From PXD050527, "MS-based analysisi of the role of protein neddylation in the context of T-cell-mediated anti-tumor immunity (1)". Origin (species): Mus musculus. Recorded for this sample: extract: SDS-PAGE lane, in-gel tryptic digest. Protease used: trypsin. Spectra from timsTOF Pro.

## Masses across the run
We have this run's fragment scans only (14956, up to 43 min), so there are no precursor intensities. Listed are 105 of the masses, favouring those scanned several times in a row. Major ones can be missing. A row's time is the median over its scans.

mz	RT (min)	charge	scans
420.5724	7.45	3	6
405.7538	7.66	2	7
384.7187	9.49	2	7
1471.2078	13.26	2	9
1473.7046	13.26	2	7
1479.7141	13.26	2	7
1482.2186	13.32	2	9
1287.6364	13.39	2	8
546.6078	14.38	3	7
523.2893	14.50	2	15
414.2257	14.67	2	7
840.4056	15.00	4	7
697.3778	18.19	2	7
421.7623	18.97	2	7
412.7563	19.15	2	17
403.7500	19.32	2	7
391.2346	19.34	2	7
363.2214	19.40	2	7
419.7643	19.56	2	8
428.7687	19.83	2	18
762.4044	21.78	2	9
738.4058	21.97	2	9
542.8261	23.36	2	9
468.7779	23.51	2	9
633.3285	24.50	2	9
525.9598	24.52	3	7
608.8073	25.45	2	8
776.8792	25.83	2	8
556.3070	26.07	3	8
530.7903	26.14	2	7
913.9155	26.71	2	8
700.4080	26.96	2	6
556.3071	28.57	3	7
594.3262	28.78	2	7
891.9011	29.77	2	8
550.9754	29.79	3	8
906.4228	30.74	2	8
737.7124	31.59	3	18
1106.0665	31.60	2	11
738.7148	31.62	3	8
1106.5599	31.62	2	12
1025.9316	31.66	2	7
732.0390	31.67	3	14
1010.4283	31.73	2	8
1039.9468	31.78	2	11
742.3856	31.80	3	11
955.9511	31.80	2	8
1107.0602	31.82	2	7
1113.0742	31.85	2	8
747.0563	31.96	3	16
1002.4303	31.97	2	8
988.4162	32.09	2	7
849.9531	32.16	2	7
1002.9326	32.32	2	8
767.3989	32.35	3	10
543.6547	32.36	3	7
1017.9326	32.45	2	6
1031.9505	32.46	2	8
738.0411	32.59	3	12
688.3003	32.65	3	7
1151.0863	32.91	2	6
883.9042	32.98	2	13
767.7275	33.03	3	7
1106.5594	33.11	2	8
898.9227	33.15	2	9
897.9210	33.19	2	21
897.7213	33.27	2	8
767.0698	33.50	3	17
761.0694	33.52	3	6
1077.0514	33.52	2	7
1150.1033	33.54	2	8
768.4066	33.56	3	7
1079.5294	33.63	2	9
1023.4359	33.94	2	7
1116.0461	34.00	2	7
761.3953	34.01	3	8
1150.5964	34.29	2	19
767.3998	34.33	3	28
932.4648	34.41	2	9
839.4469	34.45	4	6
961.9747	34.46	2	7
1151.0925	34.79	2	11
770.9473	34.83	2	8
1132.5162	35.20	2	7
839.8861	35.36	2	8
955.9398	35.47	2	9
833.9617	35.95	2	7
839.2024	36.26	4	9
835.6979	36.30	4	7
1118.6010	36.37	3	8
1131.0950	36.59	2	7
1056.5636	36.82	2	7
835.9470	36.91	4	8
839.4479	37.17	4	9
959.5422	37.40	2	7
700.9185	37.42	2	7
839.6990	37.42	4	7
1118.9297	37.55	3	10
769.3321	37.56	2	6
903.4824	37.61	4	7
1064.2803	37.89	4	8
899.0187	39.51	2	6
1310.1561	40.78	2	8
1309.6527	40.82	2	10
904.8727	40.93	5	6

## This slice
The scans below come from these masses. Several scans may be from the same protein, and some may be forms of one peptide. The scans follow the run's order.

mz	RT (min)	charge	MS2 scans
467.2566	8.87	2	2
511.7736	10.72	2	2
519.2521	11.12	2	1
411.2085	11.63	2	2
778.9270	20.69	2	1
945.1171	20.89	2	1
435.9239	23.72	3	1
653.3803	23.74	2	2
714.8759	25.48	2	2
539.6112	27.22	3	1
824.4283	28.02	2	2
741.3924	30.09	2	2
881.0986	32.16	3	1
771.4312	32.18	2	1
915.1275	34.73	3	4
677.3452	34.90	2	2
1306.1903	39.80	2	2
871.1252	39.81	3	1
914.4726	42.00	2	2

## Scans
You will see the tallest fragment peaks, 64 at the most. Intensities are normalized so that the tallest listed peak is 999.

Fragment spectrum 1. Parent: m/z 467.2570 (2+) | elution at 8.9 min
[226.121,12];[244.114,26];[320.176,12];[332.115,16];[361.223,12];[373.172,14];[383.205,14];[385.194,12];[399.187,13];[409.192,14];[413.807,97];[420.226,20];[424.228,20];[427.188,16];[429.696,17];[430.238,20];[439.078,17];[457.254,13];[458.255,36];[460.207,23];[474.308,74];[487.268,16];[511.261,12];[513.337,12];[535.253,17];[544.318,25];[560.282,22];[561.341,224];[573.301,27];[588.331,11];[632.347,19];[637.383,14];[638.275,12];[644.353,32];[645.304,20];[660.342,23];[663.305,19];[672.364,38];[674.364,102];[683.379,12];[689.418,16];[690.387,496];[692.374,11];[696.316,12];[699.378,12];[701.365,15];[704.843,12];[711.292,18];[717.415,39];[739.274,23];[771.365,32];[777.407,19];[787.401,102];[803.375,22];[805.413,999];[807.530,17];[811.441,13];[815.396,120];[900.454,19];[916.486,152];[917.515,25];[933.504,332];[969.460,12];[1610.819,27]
Top hit: KDESLVSR, probability 0.99
From: Nucleoporin NUP35 (Nup35, Q8R4R6)
What each peak is:
y7 805.413
y6 690.387
precursor 933.504
y5 561.341
y7-H2O 787.401
y4 474.308
b6 672.364
precursor-H2O²⁺ 458.255
y5-NH3 544.318
b4 460.207
internal DES 332.115
b3 373.172
b2-H2O 226.121
y3 361.223

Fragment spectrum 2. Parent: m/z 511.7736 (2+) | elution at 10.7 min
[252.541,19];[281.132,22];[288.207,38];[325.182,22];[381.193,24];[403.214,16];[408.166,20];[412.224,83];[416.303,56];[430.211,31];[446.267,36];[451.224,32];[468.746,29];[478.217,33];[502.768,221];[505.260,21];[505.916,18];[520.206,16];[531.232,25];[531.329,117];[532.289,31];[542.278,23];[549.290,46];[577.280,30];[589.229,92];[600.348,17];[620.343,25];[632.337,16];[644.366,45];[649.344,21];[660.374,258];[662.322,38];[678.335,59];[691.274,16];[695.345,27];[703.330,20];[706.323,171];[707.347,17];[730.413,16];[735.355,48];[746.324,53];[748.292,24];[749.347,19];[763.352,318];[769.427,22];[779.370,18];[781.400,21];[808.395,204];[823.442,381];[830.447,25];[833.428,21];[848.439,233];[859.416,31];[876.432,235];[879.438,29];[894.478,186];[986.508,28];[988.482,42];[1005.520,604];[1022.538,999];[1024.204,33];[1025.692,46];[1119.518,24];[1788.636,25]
Top hit: QAYEDLRK, probability 0.95
From: Structural maintenance of chromosomes protein 4 (Smc4, Q8CG47)
What each peak is:
precursor 1022.538
y6 823.442
y5 660.374
b7 876.432
a7 848.439
precursor-H2O²⁺ 502.768
y7 894.478
y4 531.329
b5-H2O 589.229
y6²⁺ 412.224
y3 416.303
y6-H2O²⁺ 403.214

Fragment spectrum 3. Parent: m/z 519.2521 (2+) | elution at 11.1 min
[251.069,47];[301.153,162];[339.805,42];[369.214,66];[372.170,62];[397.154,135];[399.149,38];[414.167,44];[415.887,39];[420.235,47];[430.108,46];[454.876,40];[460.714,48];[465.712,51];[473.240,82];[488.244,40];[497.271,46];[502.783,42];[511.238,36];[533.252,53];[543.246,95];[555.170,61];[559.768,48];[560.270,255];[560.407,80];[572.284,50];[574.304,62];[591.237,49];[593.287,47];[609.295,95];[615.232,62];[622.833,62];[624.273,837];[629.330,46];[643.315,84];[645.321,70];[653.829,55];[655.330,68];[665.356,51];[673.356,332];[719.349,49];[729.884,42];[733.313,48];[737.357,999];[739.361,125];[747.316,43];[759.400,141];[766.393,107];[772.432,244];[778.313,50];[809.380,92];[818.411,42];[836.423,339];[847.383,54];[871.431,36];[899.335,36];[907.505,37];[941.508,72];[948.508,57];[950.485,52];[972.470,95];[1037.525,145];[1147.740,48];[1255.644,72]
Top hit: SNVLSNEM[Oxidation]K, probability 0.90
From: Structural maintenance of chromosomes protein 4 (Smc4, Q8CG47)
What each peak is:
y6 737.357
y5 624.273
y7 836.423
y6-CH4SO 673.356
y5-CH4SO 560.270
b3 301.153
y6-H2O 719.349
y7-H2O 818.411

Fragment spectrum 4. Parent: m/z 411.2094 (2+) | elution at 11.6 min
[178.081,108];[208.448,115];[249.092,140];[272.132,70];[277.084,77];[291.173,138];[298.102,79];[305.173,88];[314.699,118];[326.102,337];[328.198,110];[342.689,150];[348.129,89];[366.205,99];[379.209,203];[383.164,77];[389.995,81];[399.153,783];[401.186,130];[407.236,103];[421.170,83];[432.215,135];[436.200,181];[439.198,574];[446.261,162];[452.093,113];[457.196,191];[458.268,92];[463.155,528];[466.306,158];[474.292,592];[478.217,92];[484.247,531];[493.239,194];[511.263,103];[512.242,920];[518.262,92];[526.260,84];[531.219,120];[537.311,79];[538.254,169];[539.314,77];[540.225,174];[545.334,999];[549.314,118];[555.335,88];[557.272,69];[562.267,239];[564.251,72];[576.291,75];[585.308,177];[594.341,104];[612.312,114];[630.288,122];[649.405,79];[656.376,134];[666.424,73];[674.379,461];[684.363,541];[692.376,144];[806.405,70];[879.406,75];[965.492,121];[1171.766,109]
Top hit: M[Oxidation]EADLVK, probability 0.95
From: Glutamine--tRNA ligase (Qars1, Q8BML9)
What each peak is:
y5 545.334
b5-CH4SO 512.242
b4-CH4SO 399.153
y4 474.292
b4 463.155
y6 674.379
precursor-CH4SO²⁺ 379.209
a2 249.092
y6-H2O 656.376
b3 348.129
b2 277.084

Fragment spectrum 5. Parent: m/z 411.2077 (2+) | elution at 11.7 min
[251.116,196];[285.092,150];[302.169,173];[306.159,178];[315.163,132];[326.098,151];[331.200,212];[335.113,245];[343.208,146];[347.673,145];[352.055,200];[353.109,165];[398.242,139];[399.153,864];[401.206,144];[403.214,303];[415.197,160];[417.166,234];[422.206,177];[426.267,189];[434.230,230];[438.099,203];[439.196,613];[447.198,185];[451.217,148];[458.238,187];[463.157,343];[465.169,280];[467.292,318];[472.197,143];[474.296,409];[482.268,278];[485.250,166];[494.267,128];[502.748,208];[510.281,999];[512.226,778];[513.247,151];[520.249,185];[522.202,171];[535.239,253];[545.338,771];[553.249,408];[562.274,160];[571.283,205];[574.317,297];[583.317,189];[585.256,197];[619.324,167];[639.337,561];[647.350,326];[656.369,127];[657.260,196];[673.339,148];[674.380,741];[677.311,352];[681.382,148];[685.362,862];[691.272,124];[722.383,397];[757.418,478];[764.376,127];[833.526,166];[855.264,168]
The same precursor as scan 4 and at about the same time. The peaks in common include scan 4's b4, y4, y5 and y6.
Top hit: M[Oxidation]EADLVK, probability 0.90
From: Glutamine--tRNA ligase (Qars1, Q8BML9)
What each peak is:
b4-CH4SO 399.153
y5 545.338
y6 674.380
y4 474.296
b4 463.157
y6-H2O 656.369

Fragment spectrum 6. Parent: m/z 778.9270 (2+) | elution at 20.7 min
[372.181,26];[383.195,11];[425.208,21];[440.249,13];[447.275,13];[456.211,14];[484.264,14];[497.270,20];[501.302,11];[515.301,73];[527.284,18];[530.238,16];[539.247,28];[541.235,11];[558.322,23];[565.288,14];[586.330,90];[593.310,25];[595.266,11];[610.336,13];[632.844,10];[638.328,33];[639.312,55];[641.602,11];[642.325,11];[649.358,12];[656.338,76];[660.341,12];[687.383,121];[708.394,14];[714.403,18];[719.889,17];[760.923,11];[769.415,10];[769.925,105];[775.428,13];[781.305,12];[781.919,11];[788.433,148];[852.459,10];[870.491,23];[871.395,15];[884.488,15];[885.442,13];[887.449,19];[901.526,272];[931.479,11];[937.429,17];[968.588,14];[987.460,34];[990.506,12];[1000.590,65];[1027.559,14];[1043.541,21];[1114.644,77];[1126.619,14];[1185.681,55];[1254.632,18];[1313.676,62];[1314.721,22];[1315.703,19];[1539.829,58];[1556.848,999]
Top hit: ELEANVLTTAPDRK, probability 0.99
From: Structural maintenance of chromosomes protein 4 (Smc4, Q8CG47)
What each peak is:
precursor 1556.848
y8 901.526
y7 788.433
y6 687.383
precursor-H2O²⁺ 769.925
y5 586.330
y10 1114.644
b6 656.338
y4 515.301
y9 1000.590
b6-NH3 639.312
y11 1185.681
b6-H2O 638.328
b5-H2O 539.247
b3 372.181
y12 1314.721
b4-H2O 425.208
y13²⁺ 714.403
b12 1254.632
y8-NH3 884.488
y12-NH3²⁺ 649.358
b8-H2O 852.459
b7 769.415

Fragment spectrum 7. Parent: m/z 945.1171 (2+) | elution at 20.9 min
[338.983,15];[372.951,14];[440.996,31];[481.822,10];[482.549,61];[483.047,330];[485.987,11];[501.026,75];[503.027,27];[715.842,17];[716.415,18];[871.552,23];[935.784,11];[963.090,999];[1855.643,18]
Top hit: unassigned

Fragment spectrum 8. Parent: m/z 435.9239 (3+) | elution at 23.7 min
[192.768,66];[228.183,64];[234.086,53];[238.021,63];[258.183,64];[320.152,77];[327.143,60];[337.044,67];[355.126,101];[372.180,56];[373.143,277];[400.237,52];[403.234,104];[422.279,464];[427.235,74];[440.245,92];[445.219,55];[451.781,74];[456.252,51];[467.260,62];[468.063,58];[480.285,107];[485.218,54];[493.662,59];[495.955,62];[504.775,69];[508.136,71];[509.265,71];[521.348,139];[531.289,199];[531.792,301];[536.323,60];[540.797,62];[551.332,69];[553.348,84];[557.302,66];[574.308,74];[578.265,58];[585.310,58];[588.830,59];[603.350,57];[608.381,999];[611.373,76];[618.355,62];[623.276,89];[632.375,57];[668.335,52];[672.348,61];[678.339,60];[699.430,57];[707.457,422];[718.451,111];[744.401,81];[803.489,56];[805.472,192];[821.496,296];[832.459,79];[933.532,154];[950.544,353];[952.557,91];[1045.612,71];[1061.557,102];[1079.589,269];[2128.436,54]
Top hit: LLEENVSVFKK, probability 0.99
From: Structural maintenance of chromosomes protein 4 (Smc4, Q8CG47)
What each peak is:
y5 608.381
y3 422.279
y6 707.457
y8 950.544
y9-NH3²⁺ 531.792
y7 821.496
y9 1079.589
y9-H2O²⁺ 531.289
y4 521.348
y9-H2O 1061.557
y2-NH3 258.183
y8-NH3²⁺ 467.260
y7-H2O 803.489
internal LEE 372.180

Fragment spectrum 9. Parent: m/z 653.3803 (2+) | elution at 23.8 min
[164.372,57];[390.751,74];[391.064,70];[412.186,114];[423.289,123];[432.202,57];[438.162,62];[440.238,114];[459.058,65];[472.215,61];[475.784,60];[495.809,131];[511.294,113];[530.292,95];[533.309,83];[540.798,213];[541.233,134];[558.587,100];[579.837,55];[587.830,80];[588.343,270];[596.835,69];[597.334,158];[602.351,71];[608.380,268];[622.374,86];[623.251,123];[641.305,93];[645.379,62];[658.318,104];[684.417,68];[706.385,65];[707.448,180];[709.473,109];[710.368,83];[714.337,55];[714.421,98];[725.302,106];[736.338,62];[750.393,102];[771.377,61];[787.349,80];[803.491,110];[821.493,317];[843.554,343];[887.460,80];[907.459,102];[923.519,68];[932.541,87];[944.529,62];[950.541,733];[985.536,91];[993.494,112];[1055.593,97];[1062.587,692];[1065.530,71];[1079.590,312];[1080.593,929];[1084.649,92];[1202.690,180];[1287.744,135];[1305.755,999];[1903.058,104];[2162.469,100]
Same neutral mass as scan 8, at another charge and at about the same time. The peaks in common include that scan's y5, y6, y7, y8 and y9.
Top hit: LLEENVSVFKK, probability 0.99
From: Structural maintenance of chromosomes protein 4 (Smc4, Q8CG47)
What each peak is:
precursor 1305.755
y8 950.541
y7 821.493
y9 1079.590
y5 608.380
y6 707.448
y10-H2O²⁺ 587.830
y10²⁺ 596.835

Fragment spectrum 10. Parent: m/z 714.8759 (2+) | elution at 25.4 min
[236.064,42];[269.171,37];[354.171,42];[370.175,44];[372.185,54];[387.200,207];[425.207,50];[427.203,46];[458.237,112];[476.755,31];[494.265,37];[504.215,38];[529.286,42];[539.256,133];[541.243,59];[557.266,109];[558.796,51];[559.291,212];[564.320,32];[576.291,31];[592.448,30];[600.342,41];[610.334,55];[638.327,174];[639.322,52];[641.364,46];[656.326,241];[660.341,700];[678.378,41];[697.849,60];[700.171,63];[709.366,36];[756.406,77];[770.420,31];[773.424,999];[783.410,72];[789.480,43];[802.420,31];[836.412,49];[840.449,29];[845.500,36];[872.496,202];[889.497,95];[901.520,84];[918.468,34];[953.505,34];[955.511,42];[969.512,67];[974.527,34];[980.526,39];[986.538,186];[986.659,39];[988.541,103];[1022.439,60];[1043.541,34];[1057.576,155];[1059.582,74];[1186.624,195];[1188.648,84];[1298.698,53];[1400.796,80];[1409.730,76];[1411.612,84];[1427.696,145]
Compared with scan 6, the neutral mass is about 128.10 Da lighter. Shared peaks include scan 6's b3 and b6. Moved by the same mass: scan 6's y4 to 387.200 (y3 here), y5 to 458.237 (y4 here), y6 to 559.291 (y5 here), y7 to 660.341 (y6 here), y8 to 773.424 (y7 here).
Top hit: ELEANVLTTAPDR, probability 0.99
From: Structural maintenance of chromosomes protein 4 (Smc4, Q8CG47)
What each peak is:
y7 773.424
y6 660.341
b6 656.326
y5 559.291
y3 387.200
y8 872.496
y11 1186.624
y9 986.538
b6-H2O 638.327
y10 1057.576
b5-H2O 539.256
y4 458.237
b5 557.266
y7-NH3 756.406
y9-NH3 969.512
b3 372.185
b4-H2O 425.207
y3-NH3 370.175
b3-H2O 354.171
y10²⁺ 529.286
b9-H2O 953.505

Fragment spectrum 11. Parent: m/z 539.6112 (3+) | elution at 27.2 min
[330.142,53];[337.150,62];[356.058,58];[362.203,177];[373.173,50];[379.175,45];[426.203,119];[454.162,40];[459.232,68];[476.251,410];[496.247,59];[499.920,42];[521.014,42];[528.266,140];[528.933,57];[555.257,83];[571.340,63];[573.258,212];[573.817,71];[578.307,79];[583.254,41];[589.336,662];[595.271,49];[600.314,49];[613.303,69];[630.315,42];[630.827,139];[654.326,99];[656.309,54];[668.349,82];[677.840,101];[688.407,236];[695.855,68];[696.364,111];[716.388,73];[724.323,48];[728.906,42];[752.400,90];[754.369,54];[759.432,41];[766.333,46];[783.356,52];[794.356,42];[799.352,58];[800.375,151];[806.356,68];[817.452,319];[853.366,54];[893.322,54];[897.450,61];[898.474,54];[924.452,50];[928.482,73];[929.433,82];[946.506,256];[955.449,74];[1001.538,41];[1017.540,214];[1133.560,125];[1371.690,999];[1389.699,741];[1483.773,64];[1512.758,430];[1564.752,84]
Top hit: NIEDKAEEVINNTK, probability 0.99
From: Structural maintenance of chromosomes protein 4 (Smc4, Q8CG47)
What each peak is:
y12-H2O 1371.690
y12 1389.699
y5 589.336
y4 476.251
y7 817.452
y8 946.506
y6 688.407
y9 1017.540
y3 362.203
b7 800.375
y11²⁺ 630.827
b6-NH3 654.326
b8 929.433
y8-H2O 928.482
y4-NH3 459.232
internal NNT 330.142
b7-NH3 783.356
internal EDK 373.173
b5 600.314

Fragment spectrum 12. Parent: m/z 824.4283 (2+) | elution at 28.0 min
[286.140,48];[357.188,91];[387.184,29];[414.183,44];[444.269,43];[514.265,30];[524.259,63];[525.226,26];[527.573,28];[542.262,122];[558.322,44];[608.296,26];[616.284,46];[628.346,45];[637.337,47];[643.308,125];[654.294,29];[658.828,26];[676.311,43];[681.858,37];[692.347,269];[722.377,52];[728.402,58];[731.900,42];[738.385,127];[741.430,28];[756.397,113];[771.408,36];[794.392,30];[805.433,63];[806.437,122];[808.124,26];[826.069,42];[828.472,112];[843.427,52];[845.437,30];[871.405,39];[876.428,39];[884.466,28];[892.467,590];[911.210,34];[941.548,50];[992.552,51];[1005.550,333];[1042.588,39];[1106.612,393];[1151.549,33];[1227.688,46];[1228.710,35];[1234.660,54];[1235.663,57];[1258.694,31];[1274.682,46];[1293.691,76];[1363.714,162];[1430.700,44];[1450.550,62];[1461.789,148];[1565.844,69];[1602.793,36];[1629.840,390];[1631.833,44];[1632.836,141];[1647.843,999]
Top hit: GEVAGQTLSLM[Oxidation]EQLR, probability 0.99
From: Glutamine--tRNA ligase (Qars1, Q8BML9)
What each peak is:
y7 892.467
y8 1005.550
y5 692.347
y13 1461.789
b8-H2O 738.385
b7 643.308
b6 542.262
b8 756.397
y7-CH4SO 828.472
y6 805.433
a8 728.402
y10 13C 1235.663
y10 1234.660
b9 843.427
y8-CH4SO 941.548
b3 286.140
y11-H2O²⁺ 637.337
y11-CH4SO 1227.688
y5-CH4SO 628.346
y12²⁺ 681.858
a6 514.265
y6-CH4SO 741.430

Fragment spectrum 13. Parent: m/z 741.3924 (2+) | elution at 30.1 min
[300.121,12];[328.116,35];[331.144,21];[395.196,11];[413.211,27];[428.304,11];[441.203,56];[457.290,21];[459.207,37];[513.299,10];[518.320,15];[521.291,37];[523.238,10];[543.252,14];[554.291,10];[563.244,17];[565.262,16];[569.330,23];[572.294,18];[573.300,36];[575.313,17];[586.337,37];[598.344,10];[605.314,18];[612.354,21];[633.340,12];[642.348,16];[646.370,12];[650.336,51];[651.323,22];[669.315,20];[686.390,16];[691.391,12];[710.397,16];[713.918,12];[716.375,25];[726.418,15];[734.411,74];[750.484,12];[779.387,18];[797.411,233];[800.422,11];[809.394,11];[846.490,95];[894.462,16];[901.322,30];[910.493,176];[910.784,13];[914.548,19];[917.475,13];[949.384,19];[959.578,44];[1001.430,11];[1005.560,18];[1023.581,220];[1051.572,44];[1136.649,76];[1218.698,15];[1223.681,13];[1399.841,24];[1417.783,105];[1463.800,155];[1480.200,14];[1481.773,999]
Top hit: EESLLLFEAM[Oxidation]RK, probability 0.99
From: Glutamine--tRNA ligase (Qars1, Q8BML9)
What each peak is:
precursor 1481.773
y6 797.411
y8 1023.581
y7 910.493
y7-CH4SO 846.490
y9 1136.649
b4-H2O 441.203
y5 650.336
y8-CH4SO 959.578
y4 521.291
b4 459.207
y5-CH4SO 586.337
b3-H2O 328.116
y10²⁺ 612.354
y4-CH4SO 457.290
b5 572.294
y8-H2O 1005.560
y6-H2O 779.387
y10 1223.681
b5-H2O 554.291

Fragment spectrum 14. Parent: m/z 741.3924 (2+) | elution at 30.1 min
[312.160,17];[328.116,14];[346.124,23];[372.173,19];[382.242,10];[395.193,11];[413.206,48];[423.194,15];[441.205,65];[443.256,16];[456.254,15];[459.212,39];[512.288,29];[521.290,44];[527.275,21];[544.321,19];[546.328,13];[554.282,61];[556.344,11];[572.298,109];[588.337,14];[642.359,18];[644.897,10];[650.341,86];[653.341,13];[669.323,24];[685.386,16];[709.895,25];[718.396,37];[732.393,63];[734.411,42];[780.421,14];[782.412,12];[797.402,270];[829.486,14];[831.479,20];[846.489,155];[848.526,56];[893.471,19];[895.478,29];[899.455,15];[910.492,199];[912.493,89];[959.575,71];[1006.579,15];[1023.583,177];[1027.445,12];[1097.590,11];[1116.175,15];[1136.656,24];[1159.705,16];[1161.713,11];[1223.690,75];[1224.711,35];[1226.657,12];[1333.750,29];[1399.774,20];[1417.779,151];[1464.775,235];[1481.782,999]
Same precursor as scan 13 and at about the same time. Shared peaks include scan 13's b5, y4, y5, y6, y7, y8, y9 and y10.
Top hit: EESLLLFEAM[Oxidation]RK, probability 0.99
From: Glutamine--tRNA ligase (Qars1, Q8BML9)
What each peak is:
precursor 1481.782
y6 797.402
y7 910.492
y8 1023.583
y7-CH4SO 846.489
b5 572.298
y5 650.341
y10 1223.690
y8-CH4SO 959.575
b4-H2O 441.205
precursor-H2O²⁺ 732.393
b5-H2O 554.282
y4 521.290
b4 459.212
y8²⁺ 512.288
y9 1136.656
b3 346.124
y7-NH3 893.471
b6 685.386
internal ESLL 443.256
b3-H2O 328.116

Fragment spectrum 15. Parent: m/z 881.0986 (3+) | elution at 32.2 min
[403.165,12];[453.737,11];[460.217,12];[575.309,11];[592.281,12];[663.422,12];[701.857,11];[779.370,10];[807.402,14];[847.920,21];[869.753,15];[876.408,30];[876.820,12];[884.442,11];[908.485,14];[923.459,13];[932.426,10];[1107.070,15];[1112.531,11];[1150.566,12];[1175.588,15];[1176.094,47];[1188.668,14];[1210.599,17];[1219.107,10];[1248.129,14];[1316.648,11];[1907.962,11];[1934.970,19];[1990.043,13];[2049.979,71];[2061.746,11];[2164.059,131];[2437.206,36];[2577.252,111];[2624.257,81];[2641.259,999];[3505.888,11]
Top hit: M[Oxidation]GSSVIDEISVEEVNKM[Oxidation]ESQLER, probability 0.60
From: Structural maintenance of chromosomes protein 4 (Smc4, Q8CG47), if the peptide is right
What each peak is:
precursor 2641.259
y18 2164.059
y21 2437.206
y21-NH3²⁺ 1210.599
y20²⁺ 1175.588
y9 1150.566
b9-CH4SO 884.442
b17-NH3²⁺ 932.426
y21²⁺ 1219.107

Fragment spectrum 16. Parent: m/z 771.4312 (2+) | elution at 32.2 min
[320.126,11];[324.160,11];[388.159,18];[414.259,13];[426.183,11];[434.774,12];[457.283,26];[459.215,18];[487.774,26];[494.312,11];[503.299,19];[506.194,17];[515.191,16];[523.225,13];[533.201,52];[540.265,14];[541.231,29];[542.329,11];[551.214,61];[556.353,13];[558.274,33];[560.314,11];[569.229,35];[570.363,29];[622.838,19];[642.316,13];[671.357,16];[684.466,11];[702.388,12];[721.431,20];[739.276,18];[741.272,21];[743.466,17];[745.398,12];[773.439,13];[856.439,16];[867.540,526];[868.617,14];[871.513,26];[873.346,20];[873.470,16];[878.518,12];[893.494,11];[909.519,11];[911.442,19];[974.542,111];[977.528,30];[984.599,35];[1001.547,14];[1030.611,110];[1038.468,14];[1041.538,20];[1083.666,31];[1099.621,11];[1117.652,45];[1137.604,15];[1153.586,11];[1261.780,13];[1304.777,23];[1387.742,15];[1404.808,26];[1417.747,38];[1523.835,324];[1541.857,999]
Top hit: HTGYVIELQNIVR, probability 0.90
From: Glutamine--tRNA ligase (Qars1, Q8BML9)
What each peak is:
precursor 1541.857
y8 984.599
b5 558.274
y9 1083.666
y7 871.513
y12 1404.808
b9 1041.538
b6 671.357
b10-H2O 1137.604
b5-H2O 540.265
y9²⁺ 542.329

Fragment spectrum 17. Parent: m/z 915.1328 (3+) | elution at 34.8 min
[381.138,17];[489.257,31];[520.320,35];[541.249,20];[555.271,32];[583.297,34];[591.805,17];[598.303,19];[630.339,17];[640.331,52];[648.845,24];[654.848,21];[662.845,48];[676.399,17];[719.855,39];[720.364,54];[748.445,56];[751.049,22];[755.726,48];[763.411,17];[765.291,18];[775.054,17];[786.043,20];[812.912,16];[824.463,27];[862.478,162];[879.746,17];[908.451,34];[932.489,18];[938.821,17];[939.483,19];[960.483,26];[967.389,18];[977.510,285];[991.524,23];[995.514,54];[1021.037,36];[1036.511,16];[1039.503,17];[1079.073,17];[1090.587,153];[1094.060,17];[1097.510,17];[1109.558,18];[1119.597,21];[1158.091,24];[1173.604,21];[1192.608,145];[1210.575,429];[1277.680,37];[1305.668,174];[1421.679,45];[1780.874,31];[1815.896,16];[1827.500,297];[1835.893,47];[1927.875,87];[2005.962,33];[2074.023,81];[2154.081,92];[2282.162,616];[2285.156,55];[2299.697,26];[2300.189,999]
Top hit: no peptide assigned

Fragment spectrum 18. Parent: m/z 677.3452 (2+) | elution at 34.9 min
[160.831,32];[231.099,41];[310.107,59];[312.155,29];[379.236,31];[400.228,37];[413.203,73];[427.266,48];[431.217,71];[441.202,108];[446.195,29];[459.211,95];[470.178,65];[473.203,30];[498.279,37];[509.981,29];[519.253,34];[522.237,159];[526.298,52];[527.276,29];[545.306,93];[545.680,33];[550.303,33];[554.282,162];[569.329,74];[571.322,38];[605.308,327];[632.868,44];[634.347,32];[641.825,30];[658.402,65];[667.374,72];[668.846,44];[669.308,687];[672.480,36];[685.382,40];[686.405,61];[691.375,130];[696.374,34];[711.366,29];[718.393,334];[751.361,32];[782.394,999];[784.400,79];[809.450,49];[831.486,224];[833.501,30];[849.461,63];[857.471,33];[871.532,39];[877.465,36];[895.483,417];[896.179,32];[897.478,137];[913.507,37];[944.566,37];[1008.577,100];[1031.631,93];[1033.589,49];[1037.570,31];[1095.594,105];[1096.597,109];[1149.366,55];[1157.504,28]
Against scan 13, the neutral mass is about 128.09 Da lighter. Recurring here: scan 13's b4. Shifted by that mass: scan 13's y5 to 522.237 (y4 here), y6 to 669.308 (y5 here), y7 to 782.394 (y6 here), y8 to 895.483 (y7 here), y10 to 1095.594 (y9 here).
Top hit: EESLLLFEAM[Oxidation]R, probability 0.99
From: Glutamine--tRNA ligase (Qars1, Q8BML9)
What each peak is:
y6 782.394
y5 669.308
y7 895.483
y6-CH4SO 718.393
y5-CH4SO 605.308
b5-H2O 554.282
y4 522.237
y9 13C 1096.597
b4-H2O 441.202
y9 1095.594
b4 459.211
b6-H2O 667.374
a4 431.217
a2 231.099
b6 685.382
y8-CH4SO 944.566
y7-H2O 877.465

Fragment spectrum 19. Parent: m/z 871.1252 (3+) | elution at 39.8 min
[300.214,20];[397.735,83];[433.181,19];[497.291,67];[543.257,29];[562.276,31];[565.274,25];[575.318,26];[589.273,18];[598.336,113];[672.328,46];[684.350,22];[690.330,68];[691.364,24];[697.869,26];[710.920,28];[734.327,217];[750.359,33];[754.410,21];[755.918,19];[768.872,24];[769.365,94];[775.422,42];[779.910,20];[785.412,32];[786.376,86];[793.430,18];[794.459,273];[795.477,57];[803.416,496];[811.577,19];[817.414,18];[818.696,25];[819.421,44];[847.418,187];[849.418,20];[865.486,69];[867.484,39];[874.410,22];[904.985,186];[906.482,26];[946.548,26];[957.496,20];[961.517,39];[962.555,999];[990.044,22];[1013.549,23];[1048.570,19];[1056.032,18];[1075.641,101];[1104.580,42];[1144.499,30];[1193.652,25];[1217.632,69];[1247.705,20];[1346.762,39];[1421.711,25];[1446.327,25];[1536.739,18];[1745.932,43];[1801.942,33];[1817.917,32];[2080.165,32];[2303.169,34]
Top hit: TGANAQFLPGFLM[Oxidation]GDLPAPVTPQPR, probability 0.99
From: Nucleoporin NUP35 (Nup35, Q8R4R6)
What each peak is:
y9 962.555
b8 803.416
y7 794.459
y17²⁺ 904.985
y5 598.336
y10 1075.641
y7²⁺ 397.735
b7 690.330
y4 497.291
b7-H2O 672.328
a8 775.422
y18²⁺ 961.517
b18 1817.917
b8-H2O 785.412
internal PGFLM[Oxidation] 562.276
b6 543.257
y13²⁺ 697.869
b14 1421.711
y14²⁺ 754.410
y12 1247.705
b10 957.496
internal LM[Oxidation]GD 433.181
b15 1536.739

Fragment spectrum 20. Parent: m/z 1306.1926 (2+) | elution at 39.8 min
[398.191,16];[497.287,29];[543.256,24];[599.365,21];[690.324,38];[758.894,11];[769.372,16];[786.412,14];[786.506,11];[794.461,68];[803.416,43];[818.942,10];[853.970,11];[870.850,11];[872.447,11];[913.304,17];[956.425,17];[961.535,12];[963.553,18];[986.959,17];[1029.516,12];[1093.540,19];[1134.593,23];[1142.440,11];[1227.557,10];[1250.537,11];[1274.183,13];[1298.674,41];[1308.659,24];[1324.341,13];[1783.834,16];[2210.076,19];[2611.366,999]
The same neutral mass as scan 19, at another charge and at about the same time. Recurring here: scan 19's b6, b7, b8, y4, y7 and y18²⁺.
Top hit: TGANAQFLPGFLM[Oxidation]GDLPAPVTPQPR, probability 0.90
From: Nucleoporin NUP35 (Nup35, Q8R4R6)
What each peak is:
precursor 2611.366
y7 794.461
b8 803.416
b7 690.324
y4 497.287
b6 543.256
y21²⁺ 1134.593
precursor-CH4SO²⁺ 1274.183
y18²⁺ 961.535
y15-H2O²⁺ 818.942

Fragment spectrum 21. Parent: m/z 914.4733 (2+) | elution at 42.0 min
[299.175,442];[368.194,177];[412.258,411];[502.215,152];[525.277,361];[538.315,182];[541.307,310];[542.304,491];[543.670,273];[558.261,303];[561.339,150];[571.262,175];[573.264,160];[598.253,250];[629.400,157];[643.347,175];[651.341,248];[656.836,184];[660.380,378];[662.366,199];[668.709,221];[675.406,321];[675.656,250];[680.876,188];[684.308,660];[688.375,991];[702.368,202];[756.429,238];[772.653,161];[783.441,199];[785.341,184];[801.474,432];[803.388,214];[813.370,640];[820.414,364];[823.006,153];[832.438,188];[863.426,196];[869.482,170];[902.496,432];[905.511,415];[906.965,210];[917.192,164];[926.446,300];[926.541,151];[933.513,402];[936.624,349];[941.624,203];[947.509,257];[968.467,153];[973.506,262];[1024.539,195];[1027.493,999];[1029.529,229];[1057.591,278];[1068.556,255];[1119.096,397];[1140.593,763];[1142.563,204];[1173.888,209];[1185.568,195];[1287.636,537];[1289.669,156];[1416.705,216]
Top hit: NIAIEFLTLENEM[Oxidation]FK, probability 0.99
From: Structural maintenance of chromosomes protein 4 (Smc4, Q8CG47)
What each peak is:
y8 1027.493
b6 688.375
y9 1140.593
y5 684.308
y6 813.370
y10 1287.636
b3 299.175
b7 801.474
b8 902.496
b4 412.258
a6 660.380
b5 541.307
y7 926.446
y11 1416.705
b7-H2O 783.441

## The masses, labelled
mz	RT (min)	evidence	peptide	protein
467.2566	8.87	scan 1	KDESLVSR	Nup35
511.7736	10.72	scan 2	QAYEDLRK	Smc4
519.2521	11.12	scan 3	SNVLSNEM[Oxidation]K	Smc4
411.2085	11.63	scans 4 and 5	M[Oxidation]EADLVK	Qars1
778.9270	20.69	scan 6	ELEANVLTTAPDRK	Smc4
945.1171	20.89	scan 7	unlabelled	-
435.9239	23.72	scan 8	LLEENVSVFKK	Smc4
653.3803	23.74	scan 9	LLEENVSVFKK	Smc4
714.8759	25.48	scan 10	ELEANVLTTAPDR	Smc4
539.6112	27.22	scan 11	NIEDKAEEVINNTK	Smc4
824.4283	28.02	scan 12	GEVAGQTLSLM[Oxidation]EQLR	Qars1
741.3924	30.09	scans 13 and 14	EESLLLFEAM[Oxidation]RK	Qars1
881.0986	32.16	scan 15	M[Oxidation]GSSVIDEISVEEVNKM[Oxidation]ESQLER (uncertain)	Smc4, if the peptide is right
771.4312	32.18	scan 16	HTGYVIELQNIVR	Qars1
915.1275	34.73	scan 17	unlabelled	-
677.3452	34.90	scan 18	EESLLLFEAM[Oxidation]R	Qars1
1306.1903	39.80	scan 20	TGANAQFLPGFLM[Oxidation]GDLPAPVTPQPR	Nup35
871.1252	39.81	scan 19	TGANAQFLPGFLM[Oxidation]GDLPAPVTPQPR	Nup35
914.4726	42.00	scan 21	NIAIEFLTLENEM[Oxidation]FK	Smc4

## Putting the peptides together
- Scans 1, 19 and 20: 2 peptides of Nucleoporin NUP35 (Nup35, Q8R4R6). These scans cover residues 28-52 and 310-317 of its 325 residues.
- Scans 2, 3, 6, 8, 9, 10, 11 and 21: 7 peptides of Structural maintenance of chromosomes protein 4 (Smc4, Q8CG47). These scans cover residues 301-315, 353-361, 839-852, 856-866, 962-975 and 1120-1127 of its 1286 residues. Scan 15 may belong here too.
- Scans 4, 5, 12, 13, 14, 16 and 18: 5 peptides of Glutamine--tRNA ligase (Qars1, Q8BML9). These scans cover residues 181-187, 211-225, 381-392 and 640-652 of its 775 residues.